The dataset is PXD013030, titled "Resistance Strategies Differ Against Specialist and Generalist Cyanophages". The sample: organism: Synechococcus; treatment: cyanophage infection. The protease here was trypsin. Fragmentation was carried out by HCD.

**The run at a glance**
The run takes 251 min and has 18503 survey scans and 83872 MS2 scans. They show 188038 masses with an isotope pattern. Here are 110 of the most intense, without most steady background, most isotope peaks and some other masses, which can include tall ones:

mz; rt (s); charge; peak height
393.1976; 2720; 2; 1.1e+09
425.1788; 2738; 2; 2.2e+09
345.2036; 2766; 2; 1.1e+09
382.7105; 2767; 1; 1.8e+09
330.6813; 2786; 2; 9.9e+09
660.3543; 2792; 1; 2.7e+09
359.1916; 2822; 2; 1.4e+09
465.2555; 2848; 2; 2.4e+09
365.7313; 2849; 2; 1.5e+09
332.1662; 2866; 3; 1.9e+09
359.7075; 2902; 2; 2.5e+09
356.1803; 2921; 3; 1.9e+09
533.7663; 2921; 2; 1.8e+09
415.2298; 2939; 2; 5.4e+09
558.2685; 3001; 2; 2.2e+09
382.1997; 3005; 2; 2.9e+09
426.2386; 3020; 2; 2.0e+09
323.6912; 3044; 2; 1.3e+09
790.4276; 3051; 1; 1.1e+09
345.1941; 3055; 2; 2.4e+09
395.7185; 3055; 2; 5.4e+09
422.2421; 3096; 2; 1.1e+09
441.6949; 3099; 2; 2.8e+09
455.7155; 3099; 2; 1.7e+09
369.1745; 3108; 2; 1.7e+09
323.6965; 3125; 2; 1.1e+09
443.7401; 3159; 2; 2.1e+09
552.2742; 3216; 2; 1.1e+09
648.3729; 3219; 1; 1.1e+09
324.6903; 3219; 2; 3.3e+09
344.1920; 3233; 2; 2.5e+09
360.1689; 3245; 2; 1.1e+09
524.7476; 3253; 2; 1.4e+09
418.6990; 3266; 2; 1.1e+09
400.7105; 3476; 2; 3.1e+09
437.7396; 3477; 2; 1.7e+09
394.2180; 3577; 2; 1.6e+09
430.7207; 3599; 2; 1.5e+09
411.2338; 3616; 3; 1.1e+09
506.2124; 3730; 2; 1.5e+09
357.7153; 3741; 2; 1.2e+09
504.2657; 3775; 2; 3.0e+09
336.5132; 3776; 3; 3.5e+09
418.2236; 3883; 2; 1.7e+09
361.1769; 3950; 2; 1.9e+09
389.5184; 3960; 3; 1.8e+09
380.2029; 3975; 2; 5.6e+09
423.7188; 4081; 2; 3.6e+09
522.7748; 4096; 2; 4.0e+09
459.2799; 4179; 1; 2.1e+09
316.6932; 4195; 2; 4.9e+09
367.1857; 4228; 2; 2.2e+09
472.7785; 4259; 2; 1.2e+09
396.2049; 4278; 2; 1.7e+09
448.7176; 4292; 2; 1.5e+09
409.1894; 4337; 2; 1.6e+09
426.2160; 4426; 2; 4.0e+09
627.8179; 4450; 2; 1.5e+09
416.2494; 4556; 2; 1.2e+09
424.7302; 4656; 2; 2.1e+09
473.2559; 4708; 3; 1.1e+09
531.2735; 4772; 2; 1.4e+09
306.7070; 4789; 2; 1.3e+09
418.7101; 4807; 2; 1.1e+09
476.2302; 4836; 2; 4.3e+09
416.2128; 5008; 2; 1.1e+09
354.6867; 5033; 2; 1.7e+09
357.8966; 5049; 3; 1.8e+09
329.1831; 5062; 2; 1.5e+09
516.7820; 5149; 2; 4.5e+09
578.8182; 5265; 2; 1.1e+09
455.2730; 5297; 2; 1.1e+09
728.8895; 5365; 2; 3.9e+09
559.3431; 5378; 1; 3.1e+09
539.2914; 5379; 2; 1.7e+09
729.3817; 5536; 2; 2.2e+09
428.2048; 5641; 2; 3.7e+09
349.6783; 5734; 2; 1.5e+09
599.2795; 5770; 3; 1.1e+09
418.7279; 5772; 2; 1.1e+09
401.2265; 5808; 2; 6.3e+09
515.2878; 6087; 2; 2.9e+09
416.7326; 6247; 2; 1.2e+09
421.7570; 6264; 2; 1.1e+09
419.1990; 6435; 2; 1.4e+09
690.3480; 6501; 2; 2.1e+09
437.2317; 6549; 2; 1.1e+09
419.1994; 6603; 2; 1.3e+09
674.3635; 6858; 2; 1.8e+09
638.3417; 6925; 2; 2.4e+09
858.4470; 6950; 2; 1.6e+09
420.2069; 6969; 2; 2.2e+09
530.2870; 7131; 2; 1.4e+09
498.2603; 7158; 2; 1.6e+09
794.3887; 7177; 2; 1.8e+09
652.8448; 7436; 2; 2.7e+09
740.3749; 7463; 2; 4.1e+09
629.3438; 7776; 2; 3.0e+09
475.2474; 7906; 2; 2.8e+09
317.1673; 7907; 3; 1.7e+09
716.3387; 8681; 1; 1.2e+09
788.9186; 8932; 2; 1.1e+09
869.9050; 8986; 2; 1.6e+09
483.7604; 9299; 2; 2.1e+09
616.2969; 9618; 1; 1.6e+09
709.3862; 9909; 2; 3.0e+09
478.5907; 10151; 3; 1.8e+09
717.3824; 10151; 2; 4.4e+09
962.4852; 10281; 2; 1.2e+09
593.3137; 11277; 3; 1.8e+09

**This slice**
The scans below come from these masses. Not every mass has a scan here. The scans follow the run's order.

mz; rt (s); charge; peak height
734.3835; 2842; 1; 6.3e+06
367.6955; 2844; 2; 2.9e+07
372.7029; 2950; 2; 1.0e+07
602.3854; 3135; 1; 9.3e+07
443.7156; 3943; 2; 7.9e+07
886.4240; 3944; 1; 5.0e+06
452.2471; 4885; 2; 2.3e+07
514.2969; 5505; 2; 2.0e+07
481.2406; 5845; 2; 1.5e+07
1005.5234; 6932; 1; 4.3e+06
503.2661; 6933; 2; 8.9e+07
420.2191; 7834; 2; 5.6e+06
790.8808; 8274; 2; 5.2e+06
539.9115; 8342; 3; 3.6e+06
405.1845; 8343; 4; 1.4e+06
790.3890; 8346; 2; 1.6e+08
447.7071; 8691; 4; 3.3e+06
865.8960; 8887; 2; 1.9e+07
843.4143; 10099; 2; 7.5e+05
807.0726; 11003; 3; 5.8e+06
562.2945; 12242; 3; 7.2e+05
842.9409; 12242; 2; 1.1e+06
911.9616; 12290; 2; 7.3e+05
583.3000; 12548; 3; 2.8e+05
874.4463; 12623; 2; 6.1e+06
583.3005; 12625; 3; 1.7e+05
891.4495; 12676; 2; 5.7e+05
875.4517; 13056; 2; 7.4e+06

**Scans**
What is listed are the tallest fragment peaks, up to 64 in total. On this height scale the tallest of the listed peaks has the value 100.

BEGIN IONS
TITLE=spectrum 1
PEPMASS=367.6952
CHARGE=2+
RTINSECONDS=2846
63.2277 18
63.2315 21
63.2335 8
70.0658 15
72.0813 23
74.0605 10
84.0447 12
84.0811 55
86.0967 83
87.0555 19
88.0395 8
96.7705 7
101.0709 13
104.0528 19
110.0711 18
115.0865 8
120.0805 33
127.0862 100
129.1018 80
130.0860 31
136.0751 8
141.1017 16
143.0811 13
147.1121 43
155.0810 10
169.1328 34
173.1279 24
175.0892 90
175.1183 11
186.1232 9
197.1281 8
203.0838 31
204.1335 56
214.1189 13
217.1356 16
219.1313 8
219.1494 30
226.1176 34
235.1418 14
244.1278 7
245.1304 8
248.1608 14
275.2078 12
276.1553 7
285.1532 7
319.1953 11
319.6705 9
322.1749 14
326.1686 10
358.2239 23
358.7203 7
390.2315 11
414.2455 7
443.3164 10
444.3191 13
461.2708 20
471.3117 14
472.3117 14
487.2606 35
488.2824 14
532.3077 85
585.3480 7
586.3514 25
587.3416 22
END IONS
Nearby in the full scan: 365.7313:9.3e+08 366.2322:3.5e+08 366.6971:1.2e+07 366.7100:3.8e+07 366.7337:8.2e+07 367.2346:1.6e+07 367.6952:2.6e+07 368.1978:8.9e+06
Proposed sequence: AMAAAATK (confidence 0.99)
Peaks accounted for:
- immonium T, 74.0605
- immonium K-NH3, 84.0811
- immonium M, 104.0528
- y_1-H2O, 129.1018
- y_1-NH3, 130.0860
- y_1, 147.1121
- a_2, 175.0892
- b_2, 203.0838
- int(AAA), 214.1189
- int(AAT-H2O), 226.1176
- int(AAT), 244.1278
- y_2, 248.1608
- int(AAAA), 285.1532
- y_3, 319.1953
- y_4, 390.2315
- y_5, 461.2708
- y_6, 532.3077

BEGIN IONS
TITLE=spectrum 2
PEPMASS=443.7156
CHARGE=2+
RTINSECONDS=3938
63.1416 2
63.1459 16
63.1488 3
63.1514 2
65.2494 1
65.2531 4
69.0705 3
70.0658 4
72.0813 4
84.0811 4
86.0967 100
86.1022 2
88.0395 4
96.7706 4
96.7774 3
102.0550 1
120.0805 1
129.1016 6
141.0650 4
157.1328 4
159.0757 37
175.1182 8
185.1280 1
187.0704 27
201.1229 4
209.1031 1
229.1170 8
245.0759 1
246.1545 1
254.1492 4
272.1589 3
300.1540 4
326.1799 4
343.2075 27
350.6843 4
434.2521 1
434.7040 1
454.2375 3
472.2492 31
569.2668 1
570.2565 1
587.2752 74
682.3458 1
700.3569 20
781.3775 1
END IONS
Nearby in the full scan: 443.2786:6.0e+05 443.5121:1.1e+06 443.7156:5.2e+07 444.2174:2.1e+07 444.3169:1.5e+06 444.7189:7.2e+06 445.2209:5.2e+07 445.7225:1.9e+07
Proposed sequence: DAIDEPAR (confidence 0.99)
Peaks accounted for:
- immonium P, 70.0658
- immonium L/I, 86.0967
- a_1, 88.0395
- immonium E, 102.0550
- int(AI-CO), 157.1328
- a_2, 159.0757
- y_1, 175.1182
- int(AI), 185.1280
- b_2, 187.0704
- int(ID-CO), 201.1229
- int(ID), 229.1170
- int(DE), 245.0759
- y_2, 246.1545
- a_3, 272.1589
- b_3, 300.1540
- y_3-NH3, 326.1799
- y_3, 343.2075
- y_6++, 350.6843
- y_4-H2O, 454.2375
- y_4, 472.2492
- y_5-H2O, 569.2668
- y_5, 587.2752
- y_6-H2O, 682.3458
- y_6, 700.3569

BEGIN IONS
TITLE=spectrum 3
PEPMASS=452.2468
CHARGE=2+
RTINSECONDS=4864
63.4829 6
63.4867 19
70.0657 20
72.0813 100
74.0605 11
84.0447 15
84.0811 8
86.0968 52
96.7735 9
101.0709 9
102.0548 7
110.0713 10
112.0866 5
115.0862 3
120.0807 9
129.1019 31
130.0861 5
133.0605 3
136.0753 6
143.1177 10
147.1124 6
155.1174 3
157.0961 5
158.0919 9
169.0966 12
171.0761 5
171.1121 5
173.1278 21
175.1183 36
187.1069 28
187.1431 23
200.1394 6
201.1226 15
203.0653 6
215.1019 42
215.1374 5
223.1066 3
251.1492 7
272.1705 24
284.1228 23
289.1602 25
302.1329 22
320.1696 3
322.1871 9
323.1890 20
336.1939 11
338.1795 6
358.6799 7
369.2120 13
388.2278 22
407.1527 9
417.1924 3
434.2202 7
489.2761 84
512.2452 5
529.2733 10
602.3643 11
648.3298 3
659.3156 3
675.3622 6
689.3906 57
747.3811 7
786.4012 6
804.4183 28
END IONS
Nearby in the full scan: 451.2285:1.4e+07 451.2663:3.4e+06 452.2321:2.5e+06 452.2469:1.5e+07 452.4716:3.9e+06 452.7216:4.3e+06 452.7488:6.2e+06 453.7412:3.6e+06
Proposed sequence: VDSITVGGR (confidence 0.99)
Peaks accounted for:
- immonium V, 72.0813
- immonium T, 74.0605
- immonium L/I, 86.0968
- immonium R-NH3, 112.0866
- int(VG-CO), 129.1019
- int(VG), 157.0961
- y_1-NH3, 158.0919
- int(SI-CO), 173.1278
- y_1, 175.1183
- a_2, 187.1069
- int(IT-CO), 187.1431
- int(SI), 201.1226
- int(DS), 203.0653
- b_2, 215.1019
- int(IT), 215.1374
- b_3-H2O, 284.1228
- y_3, 289.1602
- b_3, 302.1329
- y_7-H2O++, 336.1939
- y_4, 388.2278
- y_5, 489.2761
- y_6, 602.3643
- y_7, 689.3906
- y_8-H2O, 786.4012
- y_8, 804.4183

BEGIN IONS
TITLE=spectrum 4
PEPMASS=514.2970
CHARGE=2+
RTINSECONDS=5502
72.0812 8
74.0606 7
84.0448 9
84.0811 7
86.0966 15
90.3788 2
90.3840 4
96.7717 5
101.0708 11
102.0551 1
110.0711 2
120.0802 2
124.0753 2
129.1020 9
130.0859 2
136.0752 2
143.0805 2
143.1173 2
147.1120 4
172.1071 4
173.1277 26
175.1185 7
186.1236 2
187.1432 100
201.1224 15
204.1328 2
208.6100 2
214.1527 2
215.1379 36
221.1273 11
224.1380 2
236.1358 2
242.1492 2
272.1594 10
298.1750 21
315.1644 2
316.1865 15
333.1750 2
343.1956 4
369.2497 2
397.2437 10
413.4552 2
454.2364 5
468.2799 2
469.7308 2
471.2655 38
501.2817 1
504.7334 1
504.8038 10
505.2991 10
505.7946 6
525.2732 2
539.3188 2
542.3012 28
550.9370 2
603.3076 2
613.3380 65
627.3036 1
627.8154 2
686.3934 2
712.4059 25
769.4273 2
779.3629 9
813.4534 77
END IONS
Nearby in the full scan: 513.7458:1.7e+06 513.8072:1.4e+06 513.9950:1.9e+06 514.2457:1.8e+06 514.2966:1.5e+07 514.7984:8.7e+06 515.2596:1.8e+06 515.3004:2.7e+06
Proposed sequence: TITVAAPGAAR (confidence 0.99)
Peaks accounted for:
- immonium V, 72.0812
- a_1, 74.0606
- immonium L/I, 86.0966
- int(AA), 143.0805
- int(TV-CO), 173.1277
- y_1, 175.1185
- a_2, 187.1432
- int(TV), 201.1224
- b_2, 215.1379
- y_5++, 236.1358
- int(VAA), 242.1492
- int(TVA), 272.1594
- b_3-H2O, 298.1750
- b_3, 316.1865
- int(TVAA), 343.1956
- b_4-H2O, 397.2437
- y_5-NH3, 454.2364
- b_5-H2O, 468.2799
- y_5, 471.2655
- y_6-NH3, 525.2732
- b_6-H2O, 539.3188
- y_6, 542.3012
- y_7, 613.3380
- y_8, 712.4059
- y_9, 813.4534

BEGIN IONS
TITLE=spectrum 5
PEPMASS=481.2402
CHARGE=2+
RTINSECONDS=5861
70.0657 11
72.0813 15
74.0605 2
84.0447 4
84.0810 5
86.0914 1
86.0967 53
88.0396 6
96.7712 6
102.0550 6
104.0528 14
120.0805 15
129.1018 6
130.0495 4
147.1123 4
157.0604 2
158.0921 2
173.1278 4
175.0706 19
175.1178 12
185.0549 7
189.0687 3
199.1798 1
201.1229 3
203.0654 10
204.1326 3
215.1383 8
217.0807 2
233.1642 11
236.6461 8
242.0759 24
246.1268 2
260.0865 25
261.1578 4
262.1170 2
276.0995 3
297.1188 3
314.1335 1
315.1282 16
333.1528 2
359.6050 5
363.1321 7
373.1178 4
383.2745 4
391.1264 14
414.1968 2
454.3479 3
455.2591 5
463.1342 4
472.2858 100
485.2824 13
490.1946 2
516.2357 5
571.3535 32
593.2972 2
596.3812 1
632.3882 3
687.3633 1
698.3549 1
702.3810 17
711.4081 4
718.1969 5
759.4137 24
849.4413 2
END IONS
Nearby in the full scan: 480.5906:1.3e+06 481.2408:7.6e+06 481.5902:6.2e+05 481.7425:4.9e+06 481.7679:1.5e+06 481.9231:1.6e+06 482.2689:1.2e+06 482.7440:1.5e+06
Proposed sequence: DSGMVPISR (confidence 0.99)
Peaks accounted for:
- immonium P, 70.0657
- immonium V, 72.0813
- immonium L/I, 86.0967
- a_1, 88.0396
- immonium M, 104.0528
- y_1-NH3, 158.0921
- int(IS-CO), 173.1278
- a_2, 175.0706
- y_1, 175.1178
- b_2-H2O, 185.0549
- int(GM), 189.0687
- int(IS), 201.1229
- b_2, 203.0654
- y_4++, 236.6461
- b_3-H2O, 242.0759
- b_3, 260.0865
- int(SGM), 276.0995
- a_4, 363.1321
- b_4-H2O, 373.1178
- b_4, 391.1264
- y_4-NH3, 455.2591
- y_4, 472.2858
- b_5, 490.1946
- y_5, 571.3535
- y_7, 759.4137

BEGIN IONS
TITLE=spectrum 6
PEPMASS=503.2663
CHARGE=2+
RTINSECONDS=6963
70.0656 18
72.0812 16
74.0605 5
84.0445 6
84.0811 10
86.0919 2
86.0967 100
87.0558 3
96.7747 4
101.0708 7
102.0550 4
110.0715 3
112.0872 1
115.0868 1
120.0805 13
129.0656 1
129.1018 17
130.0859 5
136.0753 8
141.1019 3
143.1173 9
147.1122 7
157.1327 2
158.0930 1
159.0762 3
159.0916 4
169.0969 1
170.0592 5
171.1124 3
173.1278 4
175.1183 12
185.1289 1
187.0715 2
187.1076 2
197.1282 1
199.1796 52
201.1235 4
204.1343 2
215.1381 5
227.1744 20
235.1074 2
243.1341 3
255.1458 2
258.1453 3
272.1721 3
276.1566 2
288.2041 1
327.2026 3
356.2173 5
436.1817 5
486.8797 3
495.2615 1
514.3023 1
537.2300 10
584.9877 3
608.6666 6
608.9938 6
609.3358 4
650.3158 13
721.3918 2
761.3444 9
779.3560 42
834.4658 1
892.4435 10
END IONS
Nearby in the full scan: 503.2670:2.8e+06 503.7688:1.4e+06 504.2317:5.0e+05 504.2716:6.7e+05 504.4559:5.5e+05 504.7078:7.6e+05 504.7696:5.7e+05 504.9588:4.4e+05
Proposed sequence: LLELTC[Carbamidomethyl]EK (confidence 0.99)
Peaks accounted for:
- immonium T, 74.0605
- immonium E-H2O, 84.0445
- immonium K-NH3, 84.0811
- immonium L/I, 86.0967
- immonium E, 102.0550
- y_1-H2O, 129.1018
- y_1-NH3, 130.0859
- y_1, 147.1122
- int(LT-H2O), 197.1282
- a_2, 199.1796
- int(LT), 215.1381
- b_2, 227.1744
- int(LE), 243.1341
- y_2-H2O, 258.1453
- y_2, 276.1566
- b_3, 356.2173
- y_3, 436.1817
- y_4, 537.2300
- y_5, 650.3158
- y_6-H2O, 761.3444
- y_6, 779.3560
- y_7, 892.4435

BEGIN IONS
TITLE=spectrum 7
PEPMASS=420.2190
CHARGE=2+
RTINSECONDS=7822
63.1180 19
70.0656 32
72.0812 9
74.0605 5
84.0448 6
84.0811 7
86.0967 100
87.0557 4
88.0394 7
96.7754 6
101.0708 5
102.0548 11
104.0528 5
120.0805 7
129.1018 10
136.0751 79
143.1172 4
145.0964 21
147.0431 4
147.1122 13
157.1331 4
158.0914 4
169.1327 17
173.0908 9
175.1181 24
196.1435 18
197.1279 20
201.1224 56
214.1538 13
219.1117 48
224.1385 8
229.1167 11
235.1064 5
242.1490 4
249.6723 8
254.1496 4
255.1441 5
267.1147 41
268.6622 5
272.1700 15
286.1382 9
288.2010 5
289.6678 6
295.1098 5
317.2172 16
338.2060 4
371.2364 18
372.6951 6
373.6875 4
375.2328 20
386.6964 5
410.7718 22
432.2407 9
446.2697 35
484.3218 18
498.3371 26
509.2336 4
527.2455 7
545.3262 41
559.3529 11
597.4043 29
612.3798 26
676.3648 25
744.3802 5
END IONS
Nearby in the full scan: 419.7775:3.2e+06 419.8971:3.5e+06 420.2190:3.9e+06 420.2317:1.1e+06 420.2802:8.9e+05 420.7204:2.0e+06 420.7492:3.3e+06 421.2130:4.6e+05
Proposed sequence: YMLDGLK (confidence 0.99)
Peaks accounted for:
- immonium K-NH3, 84.0811
- immonium L/I, 86.0967
- immonium D, 88.0394
- immonium M, 104.0528
- y_1-H2O, 129.1018
- immonium Y, 136.0751
- y_1, 147.1122
- a_2, 267.1147
- int(LDG), 286.1382
- b_2, 295.1098
- y_3, 317.2172
- y_4, 432.2407
- y_5, 545.3262
- y_6, 676.3648

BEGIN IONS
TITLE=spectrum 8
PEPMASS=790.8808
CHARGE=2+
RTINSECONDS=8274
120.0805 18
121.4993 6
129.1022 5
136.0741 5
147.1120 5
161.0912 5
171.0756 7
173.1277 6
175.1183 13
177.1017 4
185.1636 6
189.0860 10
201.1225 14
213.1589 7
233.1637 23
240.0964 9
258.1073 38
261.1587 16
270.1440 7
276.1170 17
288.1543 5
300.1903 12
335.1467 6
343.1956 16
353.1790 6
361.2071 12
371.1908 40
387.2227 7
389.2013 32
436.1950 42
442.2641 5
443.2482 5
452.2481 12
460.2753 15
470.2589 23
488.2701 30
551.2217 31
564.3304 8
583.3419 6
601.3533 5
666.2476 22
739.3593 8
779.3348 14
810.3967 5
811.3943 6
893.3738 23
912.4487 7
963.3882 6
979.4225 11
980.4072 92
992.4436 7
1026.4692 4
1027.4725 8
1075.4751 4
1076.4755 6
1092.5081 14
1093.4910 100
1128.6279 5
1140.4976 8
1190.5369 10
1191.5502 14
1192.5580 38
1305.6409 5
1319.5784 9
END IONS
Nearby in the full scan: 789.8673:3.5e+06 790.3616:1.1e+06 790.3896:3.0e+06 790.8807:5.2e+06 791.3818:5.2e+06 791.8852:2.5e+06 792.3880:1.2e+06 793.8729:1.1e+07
Proposed sequence: TSSLVISNLDN[Deamidated]TC[Carbamidomethyl]R (confidence 0.99)
Peaks accounted for:
- a_2, 161.0912
- b_2-H2O, 171.0756
- int(SL-CO), 173.1277
- y_1, 175.1183
- int(LV-CO), 185.1636
- b_2, 189.0860
- int(SL), 201.1225
- int(LV), 213.1589
- b_3-H2O, 258.1073
- int(SSL-H2O), 270.1440
- b_3, 276.1170
- int(SSL), 288.1543
- int(SLV), 300.1903
- y_2, 335.1467
- a_4, 361.2071
- b_4-H2O, 371.1908
- int(SSLV), 387.2227
- b_4, 389.2013
- y_3, 436.1950
- a_5, 460.2753
- b_5-H2O, 470.2589
- b_5, 488.2701
- y_4, 551.2217
- b_6-H2O, 583.3419
- b_6, 601.3533
- y_5, 666.2476
- y_6, 779.3348
- y_7, 893.3738
- y_8-NH3, 963.3882
- y_8, 980.4072
- y_9-H2O, 1075.4751
- y_9-H2O 13C, 1076.4755
- y_9, 1093.4910
- y_10, 1192.5580
- y_11, 1305.6409

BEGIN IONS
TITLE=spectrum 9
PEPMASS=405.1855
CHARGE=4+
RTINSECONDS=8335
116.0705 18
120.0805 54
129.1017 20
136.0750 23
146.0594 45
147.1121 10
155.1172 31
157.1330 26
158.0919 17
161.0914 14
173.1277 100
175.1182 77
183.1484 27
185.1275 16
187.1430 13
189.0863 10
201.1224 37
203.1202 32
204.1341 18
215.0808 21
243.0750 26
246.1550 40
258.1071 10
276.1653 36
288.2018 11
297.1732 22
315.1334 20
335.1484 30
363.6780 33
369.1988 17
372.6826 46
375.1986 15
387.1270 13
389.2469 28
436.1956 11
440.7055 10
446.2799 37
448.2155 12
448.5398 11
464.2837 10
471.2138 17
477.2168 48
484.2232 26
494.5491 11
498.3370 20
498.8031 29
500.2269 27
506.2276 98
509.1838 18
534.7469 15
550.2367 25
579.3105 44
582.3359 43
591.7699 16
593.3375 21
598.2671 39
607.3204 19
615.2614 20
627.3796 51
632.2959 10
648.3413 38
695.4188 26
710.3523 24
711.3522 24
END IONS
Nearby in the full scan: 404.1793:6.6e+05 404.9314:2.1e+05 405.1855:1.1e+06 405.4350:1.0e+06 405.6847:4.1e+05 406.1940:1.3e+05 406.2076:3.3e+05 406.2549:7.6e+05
Proposed sequence: TSSLVISNLDNTC[Carbamidomethyl]R, carrying a calcium ion in place of two protons (+37.947 Da) at an undetermined site (confidence 0.40)
Peaks accounted for:
- y_1-NH3, 158.0919
- a_2, 161.0914
- y_1, 175.1182
- b_2, 189.0863
- b_3-H2O, 258.1071
- y_2, 335.1484
- y_3, 436.1956
- y_8++, 509.1838
- y_4, 550.2367
- y_10++, 615.2614

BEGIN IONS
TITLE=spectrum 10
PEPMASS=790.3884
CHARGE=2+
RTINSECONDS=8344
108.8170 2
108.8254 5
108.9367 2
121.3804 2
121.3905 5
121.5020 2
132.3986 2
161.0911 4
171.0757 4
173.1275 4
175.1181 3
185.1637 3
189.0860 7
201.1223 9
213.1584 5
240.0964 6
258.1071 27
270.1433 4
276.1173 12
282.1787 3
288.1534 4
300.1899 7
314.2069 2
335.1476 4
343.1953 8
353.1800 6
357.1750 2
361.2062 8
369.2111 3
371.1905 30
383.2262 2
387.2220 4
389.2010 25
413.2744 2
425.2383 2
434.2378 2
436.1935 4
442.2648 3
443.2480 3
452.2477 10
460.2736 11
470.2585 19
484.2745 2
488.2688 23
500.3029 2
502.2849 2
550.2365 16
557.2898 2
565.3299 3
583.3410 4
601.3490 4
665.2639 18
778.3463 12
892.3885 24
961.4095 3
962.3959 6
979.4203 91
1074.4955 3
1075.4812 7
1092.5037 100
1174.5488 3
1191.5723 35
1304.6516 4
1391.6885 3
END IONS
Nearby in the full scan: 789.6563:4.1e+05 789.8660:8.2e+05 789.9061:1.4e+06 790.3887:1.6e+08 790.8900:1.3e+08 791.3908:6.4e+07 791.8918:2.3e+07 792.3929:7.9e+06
Relative to scan 8, the neutral mass is about 0.98 Da lighter. The peaks in common include that scan's b_2, b_3, b_4, b_5, b_6, y_1, y_2 and y_3. Moved by the same mass: scan 8's y_4 to 550.2365, y_5 to 665.2639, y_6 to 778.3463, y_7 to 892.3885, y_8 to 979.4203.
Proposed sequence: TSSLVISNLDNTC[Carbamidomethyl]R (confidence 0.99)
Peaks accounted for:
- a_2, 161.0911
- b_2-H2O, 171.0757
- int(SL-CO), 173.1275
- y_1, 175.1181
- int(LV-CO), 185.1637
- b_2, 189.0860
- int(SL), 201.1223
- int(LV), 213.1584
- b_3-H2O, 258.1071
- int(SSL-H2O), 270.1433
- b_3, 276.1173
- int(SLV-H2O), 282.1787
- int(SSL), 288.1534
- int(SLV), 300.1899
- y_2, 335.1476
- a_4, 361.2062
- b_4-H2O, 371.1905
- int(SSLV), 387.2220
- b_4, 389.2010
- int(SLVI), 413.2744
- y_3, 436.1935
- a_5, 460.2736
- b_5-H2O, 470.2585
- b_5, 488.2688
- y_4, 550.2365
- b_6-H2O, 583.3410
- b_6, 601.3490
- y_5, 665.2639
- y_6, 778.3463
- y_7, 892.3885
- y_8-H2O, 961.4095
- y_8-NH3, 962.3959
- y_8, 979.4203
- y_9-H2O, 1074.4955
- y_9-NH3, 1075.4812
- y_9, 1092.5037
- y_10-NH3, 1174.5488
- y_10, 1191.5723
- y_11, 1304.6516
- y_12, 1391.6885

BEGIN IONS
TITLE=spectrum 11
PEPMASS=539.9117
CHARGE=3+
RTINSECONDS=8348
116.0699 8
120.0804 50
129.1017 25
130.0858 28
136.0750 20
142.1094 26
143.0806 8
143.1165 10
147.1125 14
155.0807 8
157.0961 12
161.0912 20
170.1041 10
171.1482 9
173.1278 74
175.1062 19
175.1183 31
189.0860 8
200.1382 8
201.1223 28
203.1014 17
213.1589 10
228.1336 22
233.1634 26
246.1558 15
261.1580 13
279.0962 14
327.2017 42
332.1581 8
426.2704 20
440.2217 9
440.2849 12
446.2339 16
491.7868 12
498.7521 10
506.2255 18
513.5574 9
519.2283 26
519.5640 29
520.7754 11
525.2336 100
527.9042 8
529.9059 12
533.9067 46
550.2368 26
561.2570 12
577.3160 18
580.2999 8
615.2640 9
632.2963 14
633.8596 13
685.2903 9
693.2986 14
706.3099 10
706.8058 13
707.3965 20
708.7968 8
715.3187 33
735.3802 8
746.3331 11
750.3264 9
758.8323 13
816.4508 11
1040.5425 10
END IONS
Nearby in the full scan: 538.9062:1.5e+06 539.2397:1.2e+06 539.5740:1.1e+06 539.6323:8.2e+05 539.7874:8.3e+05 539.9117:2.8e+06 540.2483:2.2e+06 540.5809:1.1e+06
Proposed sequence: TSSLVISNLDNTC[Carbamidomethyl]R with a calcium ion in place of two protons (+37.947 Da) (unlocalised) (confidence 0.30)
Peaks accounted for:
- a_2, 161.0912
- y_1, 175.1183
- b_2, 189.0860
- y_13+++, 506.2255
- precursor-H2O+++, 533.9067
- y_4, 550.2368
- y_10++, 615.2640
- y_12-H2O++, 706.3099
- y_12-NH3++, 706.8058
- y_12++, 715.3187
- y_13-NH3++, 750.3264
- y_13++, 758.8323

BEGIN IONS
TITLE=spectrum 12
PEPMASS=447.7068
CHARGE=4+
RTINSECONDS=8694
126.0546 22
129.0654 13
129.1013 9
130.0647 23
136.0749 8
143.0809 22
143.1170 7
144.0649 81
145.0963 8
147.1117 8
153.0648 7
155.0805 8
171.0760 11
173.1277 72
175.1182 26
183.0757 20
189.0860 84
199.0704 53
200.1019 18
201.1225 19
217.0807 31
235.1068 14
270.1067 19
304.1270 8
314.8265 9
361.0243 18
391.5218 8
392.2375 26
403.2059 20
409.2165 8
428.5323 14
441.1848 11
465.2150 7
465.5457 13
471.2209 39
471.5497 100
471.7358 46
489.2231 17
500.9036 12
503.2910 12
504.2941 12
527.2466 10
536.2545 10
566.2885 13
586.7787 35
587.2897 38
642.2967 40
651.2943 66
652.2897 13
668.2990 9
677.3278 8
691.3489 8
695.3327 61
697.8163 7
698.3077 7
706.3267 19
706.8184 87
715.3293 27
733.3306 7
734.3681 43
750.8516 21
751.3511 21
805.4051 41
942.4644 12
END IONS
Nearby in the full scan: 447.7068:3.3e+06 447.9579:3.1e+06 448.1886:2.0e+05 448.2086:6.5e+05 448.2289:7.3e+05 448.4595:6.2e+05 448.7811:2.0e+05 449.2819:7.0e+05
Proposed sequence: DTAAQETEHAFAH[Carbamidomethyl]FR (confidence 0.70)
Peaks accounted for:
- int(AA), 143.0809
- y_1, 175.1182
- a_2, 189.0860
- b_2-H2O, 199.0704
- int(AQ), 200.1019
- b_2, 217.0807
- b_3-H2O, 270.1067
- y_7+++, 314.8265
- y_9+++, 391.5218
- y_6++, 403.2059
- y_7++, 471.7358
- y_12+++, 500.9036
- y_8-H2O++, 527.2466
- y_8++, 536.2545
- y_9++, 586.7787
- y_10-H2O++, 642.2967
- y_10++, 651.2943
- y_11-H2O++, 706.3267
- y_11-NH3++, 706.8184
- y_11++, 715.3293
- y_5, 734.3681
- y_12++, 750.8516
- y_12++ 13C, 751.3511
- y_6, 805.4051
- y_7, 942.4644

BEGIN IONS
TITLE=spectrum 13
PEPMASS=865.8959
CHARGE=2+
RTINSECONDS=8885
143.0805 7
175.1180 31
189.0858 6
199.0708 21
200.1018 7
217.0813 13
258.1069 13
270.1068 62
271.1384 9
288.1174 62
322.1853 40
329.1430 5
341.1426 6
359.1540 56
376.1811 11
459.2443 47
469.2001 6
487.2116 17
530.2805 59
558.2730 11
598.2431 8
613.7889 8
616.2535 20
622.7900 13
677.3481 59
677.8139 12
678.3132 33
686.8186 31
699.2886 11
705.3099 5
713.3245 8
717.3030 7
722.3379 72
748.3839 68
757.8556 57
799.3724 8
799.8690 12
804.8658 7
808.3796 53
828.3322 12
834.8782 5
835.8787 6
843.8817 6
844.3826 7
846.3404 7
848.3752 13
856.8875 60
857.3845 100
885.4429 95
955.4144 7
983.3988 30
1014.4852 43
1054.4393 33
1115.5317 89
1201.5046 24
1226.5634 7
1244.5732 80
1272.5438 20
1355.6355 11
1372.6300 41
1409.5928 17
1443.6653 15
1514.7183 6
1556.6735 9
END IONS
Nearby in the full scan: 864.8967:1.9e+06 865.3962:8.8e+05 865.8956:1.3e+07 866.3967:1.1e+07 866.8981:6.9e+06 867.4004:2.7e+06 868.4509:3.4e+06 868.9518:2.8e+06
Proposed sequence: DTAAQETEHAFAHFR (confidence 0.99)
Peaks accounted for:
- int(AA), 143.0805
- y_1, 175.1180
- a_2, 189.0858
- b_2-H2O, 199.0708
- int(AQ), 200.1018
- b_2, 217.0813
- int(QE), 258.1069
- b_3-H2O, 270.1068
- int(AAQ), 271.1384
- b_3, 288.1174
- y_2, 322.1853
- int(AQE), 329.1430
- b_4-H2O, 341.1426
- b_4, 359.1540
- y_3, 459.2443
- b_5-H2O, 469.2001
- b_5, 487.2116
- y_4, 530.2805
- y_9++, 558.2730
- b_6-H2O, 598.2431
- y_10-H2O++, 613.7889
- b_6, 616.2535
- y_10++, 622.7900
- y_5, 677.3481
- y_11-H2O++, 677.8139
- y_11++, 686.8186
- b_7-H2O, 699.2886
- b_13++, 705.3099
- b_7, 717.3030
- y_12++, 722.3379
- y_6, 748.3839
- y_13++, 757.8556
- y_14-H2O++, 799.3724
- y_14-NH3++, 799.8690
- y_14++, 808.3796
- b_8-H2O, 828.3322
- b_8, 846.3404
- precursor-H2O++, 856.8875
- precursor-NH3++, 857.3845
- y_7, 885.4429
- b_9, 983.3988
- y_8, 1014.4852
- b_10, 1054.4393
- y_9, 1115.5317
- b_11, 1201.5046
- y_10-H2O, 1226.5634
- y_10, 1244.5732
- b_12, 1272.5438
- y_11, 1372.6300
- b_13, 1409.5928
- y_12, 1443.6653
- y_13, 1514.7183
- b_14, 1556.6735

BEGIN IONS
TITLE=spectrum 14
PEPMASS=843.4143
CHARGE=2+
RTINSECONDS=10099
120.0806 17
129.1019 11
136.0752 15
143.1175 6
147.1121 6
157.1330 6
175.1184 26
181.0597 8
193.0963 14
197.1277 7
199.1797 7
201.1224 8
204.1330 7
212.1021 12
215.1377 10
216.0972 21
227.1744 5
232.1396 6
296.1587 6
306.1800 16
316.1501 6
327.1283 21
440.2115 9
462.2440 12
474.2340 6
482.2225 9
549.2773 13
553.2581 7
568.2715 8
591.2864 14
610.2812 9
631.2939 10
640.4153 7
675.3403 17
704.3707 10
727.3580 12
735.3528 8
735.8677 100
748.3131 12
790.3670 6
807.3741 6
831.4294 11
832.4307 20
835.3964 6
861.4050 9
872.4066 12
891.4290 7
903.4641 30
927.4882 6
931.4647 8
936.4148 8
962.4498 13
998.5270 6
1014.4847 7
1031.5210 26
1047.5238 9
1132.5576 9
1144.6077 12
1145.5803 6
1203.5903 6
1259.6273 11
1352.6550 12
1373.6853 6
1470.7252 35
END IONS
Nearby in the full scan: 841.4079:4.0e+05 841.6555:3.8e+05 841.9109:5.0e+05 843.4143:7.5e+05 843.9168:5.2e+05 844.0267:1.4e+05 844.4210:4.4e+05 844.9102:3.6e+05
Proposed sequence: SQPNDLQAQIETWR (confidence 0.99)
Peaks accounted for:
- y_1, 175.1184
- int(PN), 212.1021
- b_2, 216.0972
- int(PND), 327.1283
- int(PNDL), 440.2115
- y_3, 462.2440
- int(PNDLQ), 568.2715
- y_4, 591.2864
- y_5, 704.3707
- y_12-NH3++, 727.3580
- y_12++, 735.8677
- y_6, 832.4307
- y_7, 903.4641
- y_8, 1031.5210
- y_9, 1144.6077
- y_10, 1259.6273
- y_11, 1373.6853
- y_12, 1470.7252

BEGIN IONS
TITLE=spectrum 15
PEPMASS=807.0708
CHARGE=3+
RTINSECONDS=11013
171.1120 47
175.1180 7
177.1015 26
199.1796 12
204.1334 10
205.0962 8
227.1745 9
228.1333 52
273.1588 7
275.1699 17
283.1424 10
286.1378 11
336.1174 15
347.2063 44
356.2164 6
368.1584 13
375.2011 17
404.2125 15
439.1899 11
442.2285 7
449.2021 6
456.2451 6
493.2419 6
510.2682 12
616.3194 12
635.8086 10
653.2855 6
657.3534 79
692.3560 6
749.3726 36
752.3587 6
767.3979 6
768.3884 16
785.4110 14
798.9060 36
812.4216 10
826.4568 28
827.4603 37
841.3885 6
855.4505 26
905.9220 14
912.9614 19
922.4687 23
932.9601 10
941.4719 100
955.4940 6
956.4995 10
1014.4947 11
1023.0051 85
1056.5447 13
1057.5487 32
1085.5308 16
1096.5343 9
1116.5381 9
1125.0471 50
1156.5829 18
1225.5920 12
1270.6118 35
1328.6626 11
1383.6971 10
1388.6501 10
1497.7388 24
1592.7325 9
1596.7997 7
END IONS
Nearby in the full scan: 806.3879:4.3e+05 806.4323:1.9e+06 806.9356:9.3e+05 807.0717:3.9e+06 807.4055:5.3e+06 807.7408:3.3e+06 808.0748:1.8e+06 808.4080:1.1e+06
Proposed sequence: AVGFYGDLVNINAYHQPGVEAGK (confidence 0.99)
Peaks accounted for:
- b_2, 171.1120
- int(GF-CO), 177.1015
- y_2, 204.1334
- int(GF), 205.0962
- b_3, 228.1333
- y_3, 275.1699
- int(GDL), 286.1378
- int(YGD), 336.1174
- a_4, 347.2063
- int(GFY), 368.1584
- b_4, 375.2011
- y_4, 404.2125
- int(DLVN), 442.2285
- int(YGDL), 449.2021
- y_12++, 635.8086
- y_7, 657.3534
- y_13++, 692.3560
- y_14++, 749.3726
- y_8-H2O, 767.3979
- y_8-NH3, 768.3884
- y_8, 785.4110
- y_15++, 798.9060
- y_16++, 855.4505
- y_17++, 912.9614
- b_9, 922.4687
- y_18-NH3++, 932.9601
- y_18++, 941.4719
- y_19-NH3++, 1014.4947
- y_19++, 1023.0051
- y_10, 1085.5308
- y_20++, 1096.5343
- y_21-NH3++, 1116.5381
- y_21++, 1125.0471
- y_12, 1270.6118
- y_13, 1383.6971
- b_14, 1497.7388
- y_15, 1596.7997
Probable second peptide in the scan: LGIGDVTEPLPLAC[Carbamidomethyl]R [z=2] - y_1 175.1180, b_5 456.2451, y_5 616.3194, y_7 826.4568, y_8 955.4940, y_9 1056.5447

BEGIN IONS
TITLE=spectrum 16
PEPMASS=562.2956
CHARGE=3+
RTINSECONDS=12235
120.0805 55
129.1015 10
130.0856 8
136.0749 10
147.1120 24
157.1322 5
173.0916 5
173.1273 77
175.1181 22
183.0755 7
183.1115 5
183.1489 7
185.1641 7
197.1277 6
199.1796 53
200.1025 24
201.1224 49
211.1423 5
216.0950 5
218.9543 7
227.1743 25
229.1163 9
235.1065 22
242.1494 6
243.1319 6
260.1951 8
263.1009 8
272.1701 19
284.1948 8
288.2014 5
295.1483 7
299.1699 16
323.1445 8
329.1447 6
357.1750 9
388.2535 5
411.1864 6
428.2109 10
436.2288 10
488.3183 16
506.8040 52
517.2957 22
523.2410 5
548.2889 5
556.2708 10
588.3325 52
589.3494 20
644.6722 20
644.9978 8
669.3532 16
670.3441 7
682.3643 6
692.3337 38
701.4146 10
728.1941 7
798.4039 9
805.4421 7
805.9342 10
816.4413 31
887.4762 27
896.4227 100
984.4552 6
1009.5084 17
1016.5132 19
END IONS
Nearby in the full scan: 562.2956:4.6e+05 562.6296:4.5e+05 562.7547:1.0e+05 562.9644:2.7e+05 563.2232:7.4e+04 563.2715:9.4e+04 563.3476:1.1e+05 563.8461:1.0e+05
Proposed sequence: AQVEQLEADLAEQLK (confidence 0.99)
Peaks accounted for:
- y_1-H2O, 129.1015
- y_1-NH3, 130.0856
- y_1, 147.1120
- b_2-NH3, 183.0755
- b_2, 200.1025
- y_2, 260.1951
- b_3, 299.1699
- int(AEQ), 329.1447
- int(QVE), 357.1750
- y_3, 388.2535
- b_4-NH3, 411.1864
- b_4, 428.2109
- y_4, 517.2957
- b_5, 556.2708
- y_5, 588.3325
- b_6, 669.3532
- y_6, 701.4146
- b_7, 798.4039
- y_7, 816.4413
- y_8, 887.4762
- b_9, 984.4552
- y_9, 1016.5132

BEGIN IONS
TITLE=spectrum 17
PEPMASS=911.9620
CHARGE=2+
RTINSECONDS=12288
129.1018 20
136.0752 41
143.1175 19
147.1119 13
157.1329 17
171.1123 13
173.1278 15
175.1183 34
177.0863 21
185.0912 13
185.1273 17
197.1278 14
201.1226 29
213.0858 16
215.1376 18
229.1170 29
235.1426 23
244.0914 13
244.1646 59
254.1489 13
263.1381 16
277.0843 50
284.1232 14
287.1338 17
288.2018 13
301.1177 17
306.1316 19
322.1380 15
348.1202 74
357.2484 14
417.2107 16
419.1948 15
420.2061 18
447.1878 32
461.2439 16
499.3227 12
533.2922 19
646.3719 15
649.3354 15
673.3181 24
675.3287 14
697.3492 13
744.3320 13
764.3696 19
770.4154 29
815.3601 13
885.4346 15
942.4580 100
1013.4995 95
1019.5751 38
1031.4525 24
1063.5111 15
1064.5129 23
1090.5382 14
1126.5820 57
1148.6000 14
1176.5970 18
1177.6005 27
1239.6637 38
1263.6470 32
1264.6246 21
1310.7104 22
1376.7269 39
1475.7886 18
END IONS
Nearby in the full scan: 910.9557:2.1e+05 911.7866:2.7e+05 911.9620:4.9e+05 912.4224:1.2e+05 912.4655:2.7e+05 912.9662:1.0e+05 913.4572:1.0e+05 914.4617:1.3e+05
Proposed sequence: M[Oxidation]EAVLDEPYILLTD[Carbamidomethyl]K (confidence 0.75)
Peaks accounted for:
- y_1-H2O, 129.1018
- immonium Y, 136.0752
- y_1, 147.1119
- b_2-CH4SO, 213.0858
- b_2, 277.0843
- b_3-CH4SO, 284.1232
- b_3, 348.1202
- a_4, 419.1948
- y_3, 420.2061
- b_4, 447.1878
- y_4, 533.2922
- y_5, 646.3719
- y_8, 1019.5751
- y_9, 1148.6000
- y_10, 1263.6470
- y_11, 1376.7269
- y_12, 1475.7886

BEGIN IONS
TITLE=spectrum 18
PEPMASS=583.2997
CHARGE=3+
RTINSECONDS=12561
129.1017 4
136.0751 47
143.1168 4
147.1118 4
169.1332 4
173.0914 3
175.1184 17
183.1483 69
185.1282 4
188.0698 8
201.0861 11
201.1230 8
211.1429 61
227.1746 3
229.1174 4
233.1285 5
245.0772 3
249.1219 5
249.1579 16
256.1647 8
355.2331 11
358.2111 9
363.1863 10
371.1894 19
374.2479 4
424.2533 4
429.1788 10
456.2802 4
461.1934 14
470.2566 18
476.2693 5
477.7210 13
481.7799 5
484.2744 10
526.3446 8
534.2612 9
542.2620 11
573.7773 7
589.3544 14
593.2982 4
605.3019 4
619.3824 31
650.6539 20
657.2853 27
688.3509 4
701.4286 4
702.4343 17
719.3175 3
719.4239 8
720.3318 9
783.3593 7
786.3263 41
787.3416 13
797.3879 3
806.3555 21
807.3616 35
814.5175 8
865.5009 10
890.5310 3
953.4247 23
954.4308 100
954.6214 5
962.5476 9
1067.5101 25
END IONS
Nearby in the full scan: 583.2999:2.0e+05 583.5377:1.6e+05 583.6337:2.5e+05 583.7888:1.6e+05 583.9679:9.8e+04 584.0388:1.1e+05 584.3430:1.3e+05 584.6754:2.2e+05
Proposed sequence: M[Oxidation]E[Dehydrated]AVLDEPYILLTDK (confidence 0.75) or M[Oxidation]EAVLD[Dehydrated]EPYILLTDK (confidence 0.05)
Peaks accounted for (top candidate):
- y_1-H2O, 129.1017
- immonium Y, 136.0751
- y_1, 147.1118
- y_3-H2O++, 173.0914
- y_3, 363.1863
- y_7-H2O++, 424.2533
- b_4, 429.1788
- y_4, 476.2693
- y_8++, 481.7799
- b_5, 542.2620
- y_5, 589.3544
- b_6, 657.2853
- y_6, 702.4343
- b_7, 786.3263
- y_7, 865.5009
- y_8, 962.5476

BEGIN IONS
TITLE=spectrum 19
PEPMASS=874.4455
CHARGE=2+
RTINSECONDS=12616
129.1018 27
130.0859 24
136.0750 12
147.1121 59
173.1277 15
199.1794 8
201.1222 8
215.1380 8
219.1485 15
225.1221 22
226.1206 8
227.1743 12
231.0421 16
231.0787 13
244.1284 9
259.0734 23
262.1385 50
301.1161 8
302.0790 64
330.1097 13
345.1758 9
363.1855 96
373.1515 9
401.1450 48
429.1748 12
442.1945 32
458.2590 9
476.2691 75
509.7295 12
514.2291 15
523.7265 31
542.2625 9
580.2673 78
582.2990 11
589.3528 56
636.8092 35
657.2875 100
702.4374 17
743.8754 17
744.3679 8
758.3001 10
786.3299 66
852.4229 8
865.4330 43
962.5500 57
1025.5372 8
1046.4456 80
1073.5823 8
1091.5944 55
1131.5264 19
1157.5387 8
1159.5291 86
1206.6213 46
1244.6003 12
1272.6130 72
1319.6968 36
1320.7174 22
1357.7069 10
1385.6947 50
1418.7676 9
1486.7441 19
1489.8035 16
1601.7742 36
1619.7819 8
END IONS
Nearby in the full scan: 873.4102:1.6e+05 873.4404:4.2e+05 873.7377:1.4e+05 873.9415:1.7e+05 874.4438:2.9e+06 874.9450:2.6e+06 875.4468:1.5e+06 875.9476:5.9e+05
Proposed sequence: M[Oxidation]E[Dehydrated]AVLDEPYILLTDK (confidence 0.90)
Peaks accounted for:
- y_1-H2O, 129.1018
- y_1-NH3, 130.0859
- immonium Y, 136.0750
- y_1, 147.1121
- int(IL-CO), 199.1794
- int(LT), 215.1380
- int(IL), 227.1743
- a_2, 231.0787
- y_2-H2O, 244.1284
- b_2, 259.0734
- y_2, 262.1385
- b_3, 330.1097
- y_3-H2O, 345.1758
- y_3, 363.1855
- b_4, 429.1748
- y_4-H2O, 458.2590
- y_4, 476.2691
- b_5, 542.2625
- y_5, 589.3528
- b_6, 657.2875
- y_6, 702.4374
- b_7, 786.3299
- precursor-H2O++, 865.4330
- y_8, 962.5500
- b_9, 1046.4456
- y_9-H2O, 1073.5823
- y_9, 1091.5944
- a_10, 1131.5264
- b_10, 1159.5291
- y_10, 1206.6213
- b_11, 1272.6130
- y_11, 1319.6968
- a_12, 1357.7069
- b_12, 1385.6947
- y_12, 1418.7676
- b_13, 1486.7441
- y_13, 1489.8035
- b_14, 1601.7742

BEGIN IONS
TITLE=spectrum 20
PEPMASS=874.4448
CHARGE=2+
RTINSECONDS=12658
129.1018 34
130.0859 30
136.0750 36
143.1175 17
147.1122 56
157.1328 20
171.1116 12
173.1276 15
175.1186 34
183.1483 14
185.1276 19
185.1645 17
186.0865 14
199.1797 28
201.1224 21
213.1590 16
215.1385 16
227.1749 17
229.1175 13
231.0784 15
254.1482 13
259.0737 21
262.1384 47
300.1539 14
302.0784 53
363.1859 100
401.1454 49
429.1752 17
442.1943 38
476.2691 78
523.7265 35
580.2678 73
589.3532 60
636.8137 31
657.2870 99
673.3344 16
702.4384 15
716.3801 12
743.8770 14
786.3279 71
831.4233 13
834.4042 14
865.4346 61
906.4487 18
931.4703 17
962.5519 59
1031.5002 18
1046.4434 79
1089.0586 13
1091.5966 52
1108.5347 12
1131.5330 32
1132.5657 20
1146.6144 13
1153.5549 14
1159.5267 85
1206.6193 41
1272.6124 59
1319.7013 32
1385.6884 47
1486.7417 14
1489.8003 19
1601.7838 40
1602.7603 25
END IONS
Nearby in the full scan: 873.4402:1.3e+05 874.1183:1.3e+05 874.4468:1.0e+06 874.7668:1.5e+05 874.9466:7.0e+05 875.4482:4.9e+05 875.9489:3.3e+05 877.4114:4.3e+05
The same precursor as scan 19. The peaks in common include that scan's y_4, y_5, y_6, y_8, y_9, y_10, y_11 and y_13.
Proposed sequence: M[Oxidation]E[Dehydrated]AVLDEPYILLTDK (confidence 0.90)
Peaks accounted for:
- y_1-H2O, 129.1018
- y_1-NH3, 130.0859
- immonium Y, 136.0750
- int(AV-CO), 143.1175
- y_1, 147.1122
- int(AV), 171.1116
- int(VL-CO), 185.1645
- int(IL-CO), 199.1797
- int(LD-CO), 201.1224
- int(VL), 213.1590
- int(LT), 215.1385
- int(IL), 227.1749
- int(LD), 229.1175
- a_2, 231.0784
- b_2, 259.0737
- y_2, 262.1384
- y_3, 363.1859
- b_4, 429.1752
- y_4, 476.2691
- y_5, 589.3532
- b_6, 657.2870
- y_6, 702.4384
- b_7, 786.3279
- precursor-H2O++, 865.4346
- y_8, 962.5519
- b_9, 1046.4434
- y_9, 1091.5966
- a_10, 1131.5330
- b_10, 1159.5267
- y_10, 1206.6193
- b_11, 1272.6124
- y_11, 1319.7013
- b_12, 1385.6884
- b_13, 1486.7417
- y_13, 1489.8003

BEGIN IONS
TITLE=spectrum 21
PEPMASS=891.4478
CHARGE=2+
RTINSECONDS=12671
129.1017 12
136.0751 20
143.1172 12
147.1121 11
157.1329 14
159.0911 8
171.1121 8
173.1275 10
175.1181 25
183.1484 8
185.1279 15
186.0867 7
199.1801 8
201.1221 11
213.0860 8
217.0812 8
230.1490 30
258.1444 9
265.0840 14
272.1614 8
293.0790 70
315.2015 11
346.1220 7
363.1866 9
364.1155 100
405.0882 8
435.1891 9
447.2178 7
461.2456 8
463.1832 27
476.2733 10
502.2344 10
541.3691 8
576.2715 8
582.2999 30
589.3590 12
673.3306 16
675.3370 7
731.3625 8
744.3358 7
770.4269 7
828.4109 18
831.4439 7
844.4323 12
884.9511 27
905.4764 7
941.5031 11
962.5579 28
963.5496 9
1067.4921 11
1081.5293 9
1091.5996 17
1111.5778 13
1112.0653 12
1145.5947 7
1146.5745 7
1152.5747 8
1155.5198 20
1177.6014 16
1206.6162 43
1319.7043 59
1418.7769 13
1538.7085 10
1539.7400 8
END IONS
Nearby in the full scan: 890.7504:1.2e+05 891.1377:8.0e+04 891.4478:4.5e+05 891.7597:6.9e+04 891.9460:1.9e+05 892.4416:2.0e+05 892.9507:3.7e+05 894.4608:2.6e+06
Against scan 19, the neutral mass is about 34.00 Da heavier. Shared peaks include that scan's y_3, y_4, y_5, y_8, y_9, y_10, y_11 and y_12. Moved by the same mass: scan 19's b_2 to 293.0790, b_3 to 364.1155, b_4 to 463.1832, b_5 to 576.2715.
Proposed sequence: M[Dioxidation]EAVLDEPYILLTDK (confidence 0.85)
Peaks accounted for:
- y_1-H2O, 129.1017
- immonium Y, 136.0751
- int(AV-CO), 143.1172
- y_1, 147.1121
- int(AV), 171.1121
- int(TD), 217.0812
- a_2, 265.0840
- b_2, 293.0790
- y_3, 363.1866
- b_3, 364.1155
- a_4, 435.1891
- b_4, 463.1832
- y_4, 476.2733
- b_5, 576.2715
- y_5, 589.3590
- y_8, 962.5579
- y_9, 1091.5996
- y_10, 1206.6162
- y_11, 1319.7043
- y_12, 1418.7769

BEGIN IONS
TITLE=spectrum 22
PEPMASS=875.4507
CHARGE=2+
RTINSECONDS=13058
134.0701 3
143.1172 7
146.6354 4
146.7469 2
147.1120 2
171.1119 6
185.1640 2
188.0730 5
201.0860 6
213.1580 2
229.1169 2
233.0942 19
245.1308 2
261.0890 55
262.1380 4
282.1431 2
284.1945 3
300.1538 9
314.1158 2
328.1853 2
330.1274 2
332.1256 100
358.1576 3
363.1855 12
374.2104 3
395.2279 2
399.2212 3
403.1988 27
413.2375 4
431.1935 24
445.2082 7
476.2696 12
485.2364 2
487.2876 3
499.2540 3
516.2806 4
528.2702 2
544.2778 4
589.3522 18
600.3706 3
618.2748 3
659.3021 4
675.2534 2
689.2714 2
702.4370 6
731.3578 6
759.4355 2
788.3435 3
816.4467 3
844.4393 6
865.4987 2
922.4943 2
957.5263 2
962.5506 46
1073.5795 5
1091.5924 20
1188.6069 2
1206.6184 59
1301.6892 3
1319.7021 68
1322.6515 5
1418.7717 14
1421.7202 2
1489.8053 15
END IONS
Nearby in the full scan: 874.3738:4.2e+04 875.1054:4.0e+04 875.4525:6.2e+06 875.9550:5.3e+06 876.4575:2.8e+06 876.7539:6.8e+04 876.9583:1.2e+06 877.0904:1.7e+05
Against scan 21, this peptide measures about 31.99 Da lighter. The peaks in common include scan 21's y_3, y_4, y_5, y_8, y_9, y_10, y_11 and y_12. Moved by the same mass: that scan's b_2 to 261.0890, b_3 to 332.1256, b_4 to 431.1935, b_5 to 544.2778.
Proposed sequence: MEAVLDEPYILLTDK (confidence 0.99)
Peaks accounted for:
- int(AV-CO), 143.1172
- y_1, 147.1120
- int(AV), 171.1119
- int(VL-CO), 185.1640
- int(EA), 201.0860
- int(VL), 213.1580
- int(LD), 229.1169
- a_2, 233.0942
- b_2, 261.0890
- y_2, 262.1380
- int(EAV-H2O), 282.1431
- int(AVL), 284.1945
- int(EAV), 300.1538
- b_3-H2O, 314.1158
- int(VLD), 328.1853
- b_3, 332.1256
- int(LDE), 358.1576
- y_3, 363.1855
- int(AVLD), 399.2212
- a_4, 403.1988
- int(EAVL), 413.2375
- b_4, 431.1935
- y_4, 476.2696
- int(PYIL), 487.2876
- a_5, 516.2806
- b_5, 544.2778
- y_5, 589.3522
- int(PYILL), 600.3706
- b_6, 659.3021
- y_6, 702.4370
- b_7, 788.3435
- y_7, 865.4987
- y_8, 962.5506
- y_9-H2O, 1073.5795
- y_9, 1091.5924
- y_10-H2O, 1188.6069
- y_10, 1206.6184
- y_11-H2O, 1301.6892
- y_11, 1319.7021
- y_12, 1418.7717
- y_13, 1489.8053

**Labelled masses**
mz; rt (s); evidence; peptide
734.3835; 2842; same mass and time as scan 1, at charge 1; AMAAAATK
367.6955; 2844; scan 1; AMAAAATK
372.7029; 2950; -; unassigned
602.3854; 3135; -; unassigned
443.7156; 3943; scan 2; DAIDEPAR
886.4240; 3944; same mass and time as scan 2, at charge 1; DAIDEPAR
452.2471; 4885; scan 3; VDSITVGGR
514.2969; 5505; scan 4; TITVAAPGAAR
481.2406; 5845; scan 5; DSGMVPISR
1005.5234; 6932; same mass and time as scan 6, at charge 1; LLELTC[Carbamidomethyl]EK
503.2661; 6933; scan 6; LLELTC[Carbamidomethyl]EK
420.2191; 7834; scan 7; YMLDGLK
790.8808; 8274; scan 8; TSSLVISNLDN[Deamidated]TC[Carbamidomethyl]R
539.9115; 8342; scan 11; TSSLVISNLDNTC[Carbamidomethyl]R and a calcium ion in place of two protons (+37.947 Da), position not fixed by the fragments (only a guess)
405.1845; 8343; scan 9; TSSLVISNLDNTC[Carbamidomethyl]R + a calcium ion in place of two protons (+37.947 Da) (site open) (only a guess)
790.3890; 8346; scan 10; TSSLVISNLDNTC[Carbamidomethyl]R
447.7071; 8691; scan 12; DTAAQETEHAFAH[Carbamidomethyl]FR (uncertain)
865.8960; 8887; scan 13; DTAAQETEHAFAHFR
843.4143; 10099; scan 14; SQPNDLQAQIETWR
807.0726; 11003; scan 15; AVGFYGDLVNINAYHQPGVEAGK
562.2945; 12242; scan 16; AQVEQLEADLAEQLK
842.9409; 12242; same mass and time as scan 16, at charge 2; AQVEQLEADLAEQLK
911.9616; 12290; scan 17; M[Oxidation]EAVLDEPYILLTD[Carbamidomethyl]K (uncertain)
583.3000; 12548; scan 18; M[Oxidation]E[Dehydrated]AVLDEPYILLTDK (site uncertain)
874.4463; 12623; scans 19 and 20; M[Oxidation]E[Dehydrated]AVLDEPYILLTDK
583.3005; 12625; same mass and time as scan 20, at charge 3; M[Oxidation]E[Dehydrated]AVLDEPYILLTDK
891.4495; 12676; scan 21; M[Dioxidation]EAVLDEPYILLTDK
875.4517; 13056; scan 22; MEAVLDEPYILLTDK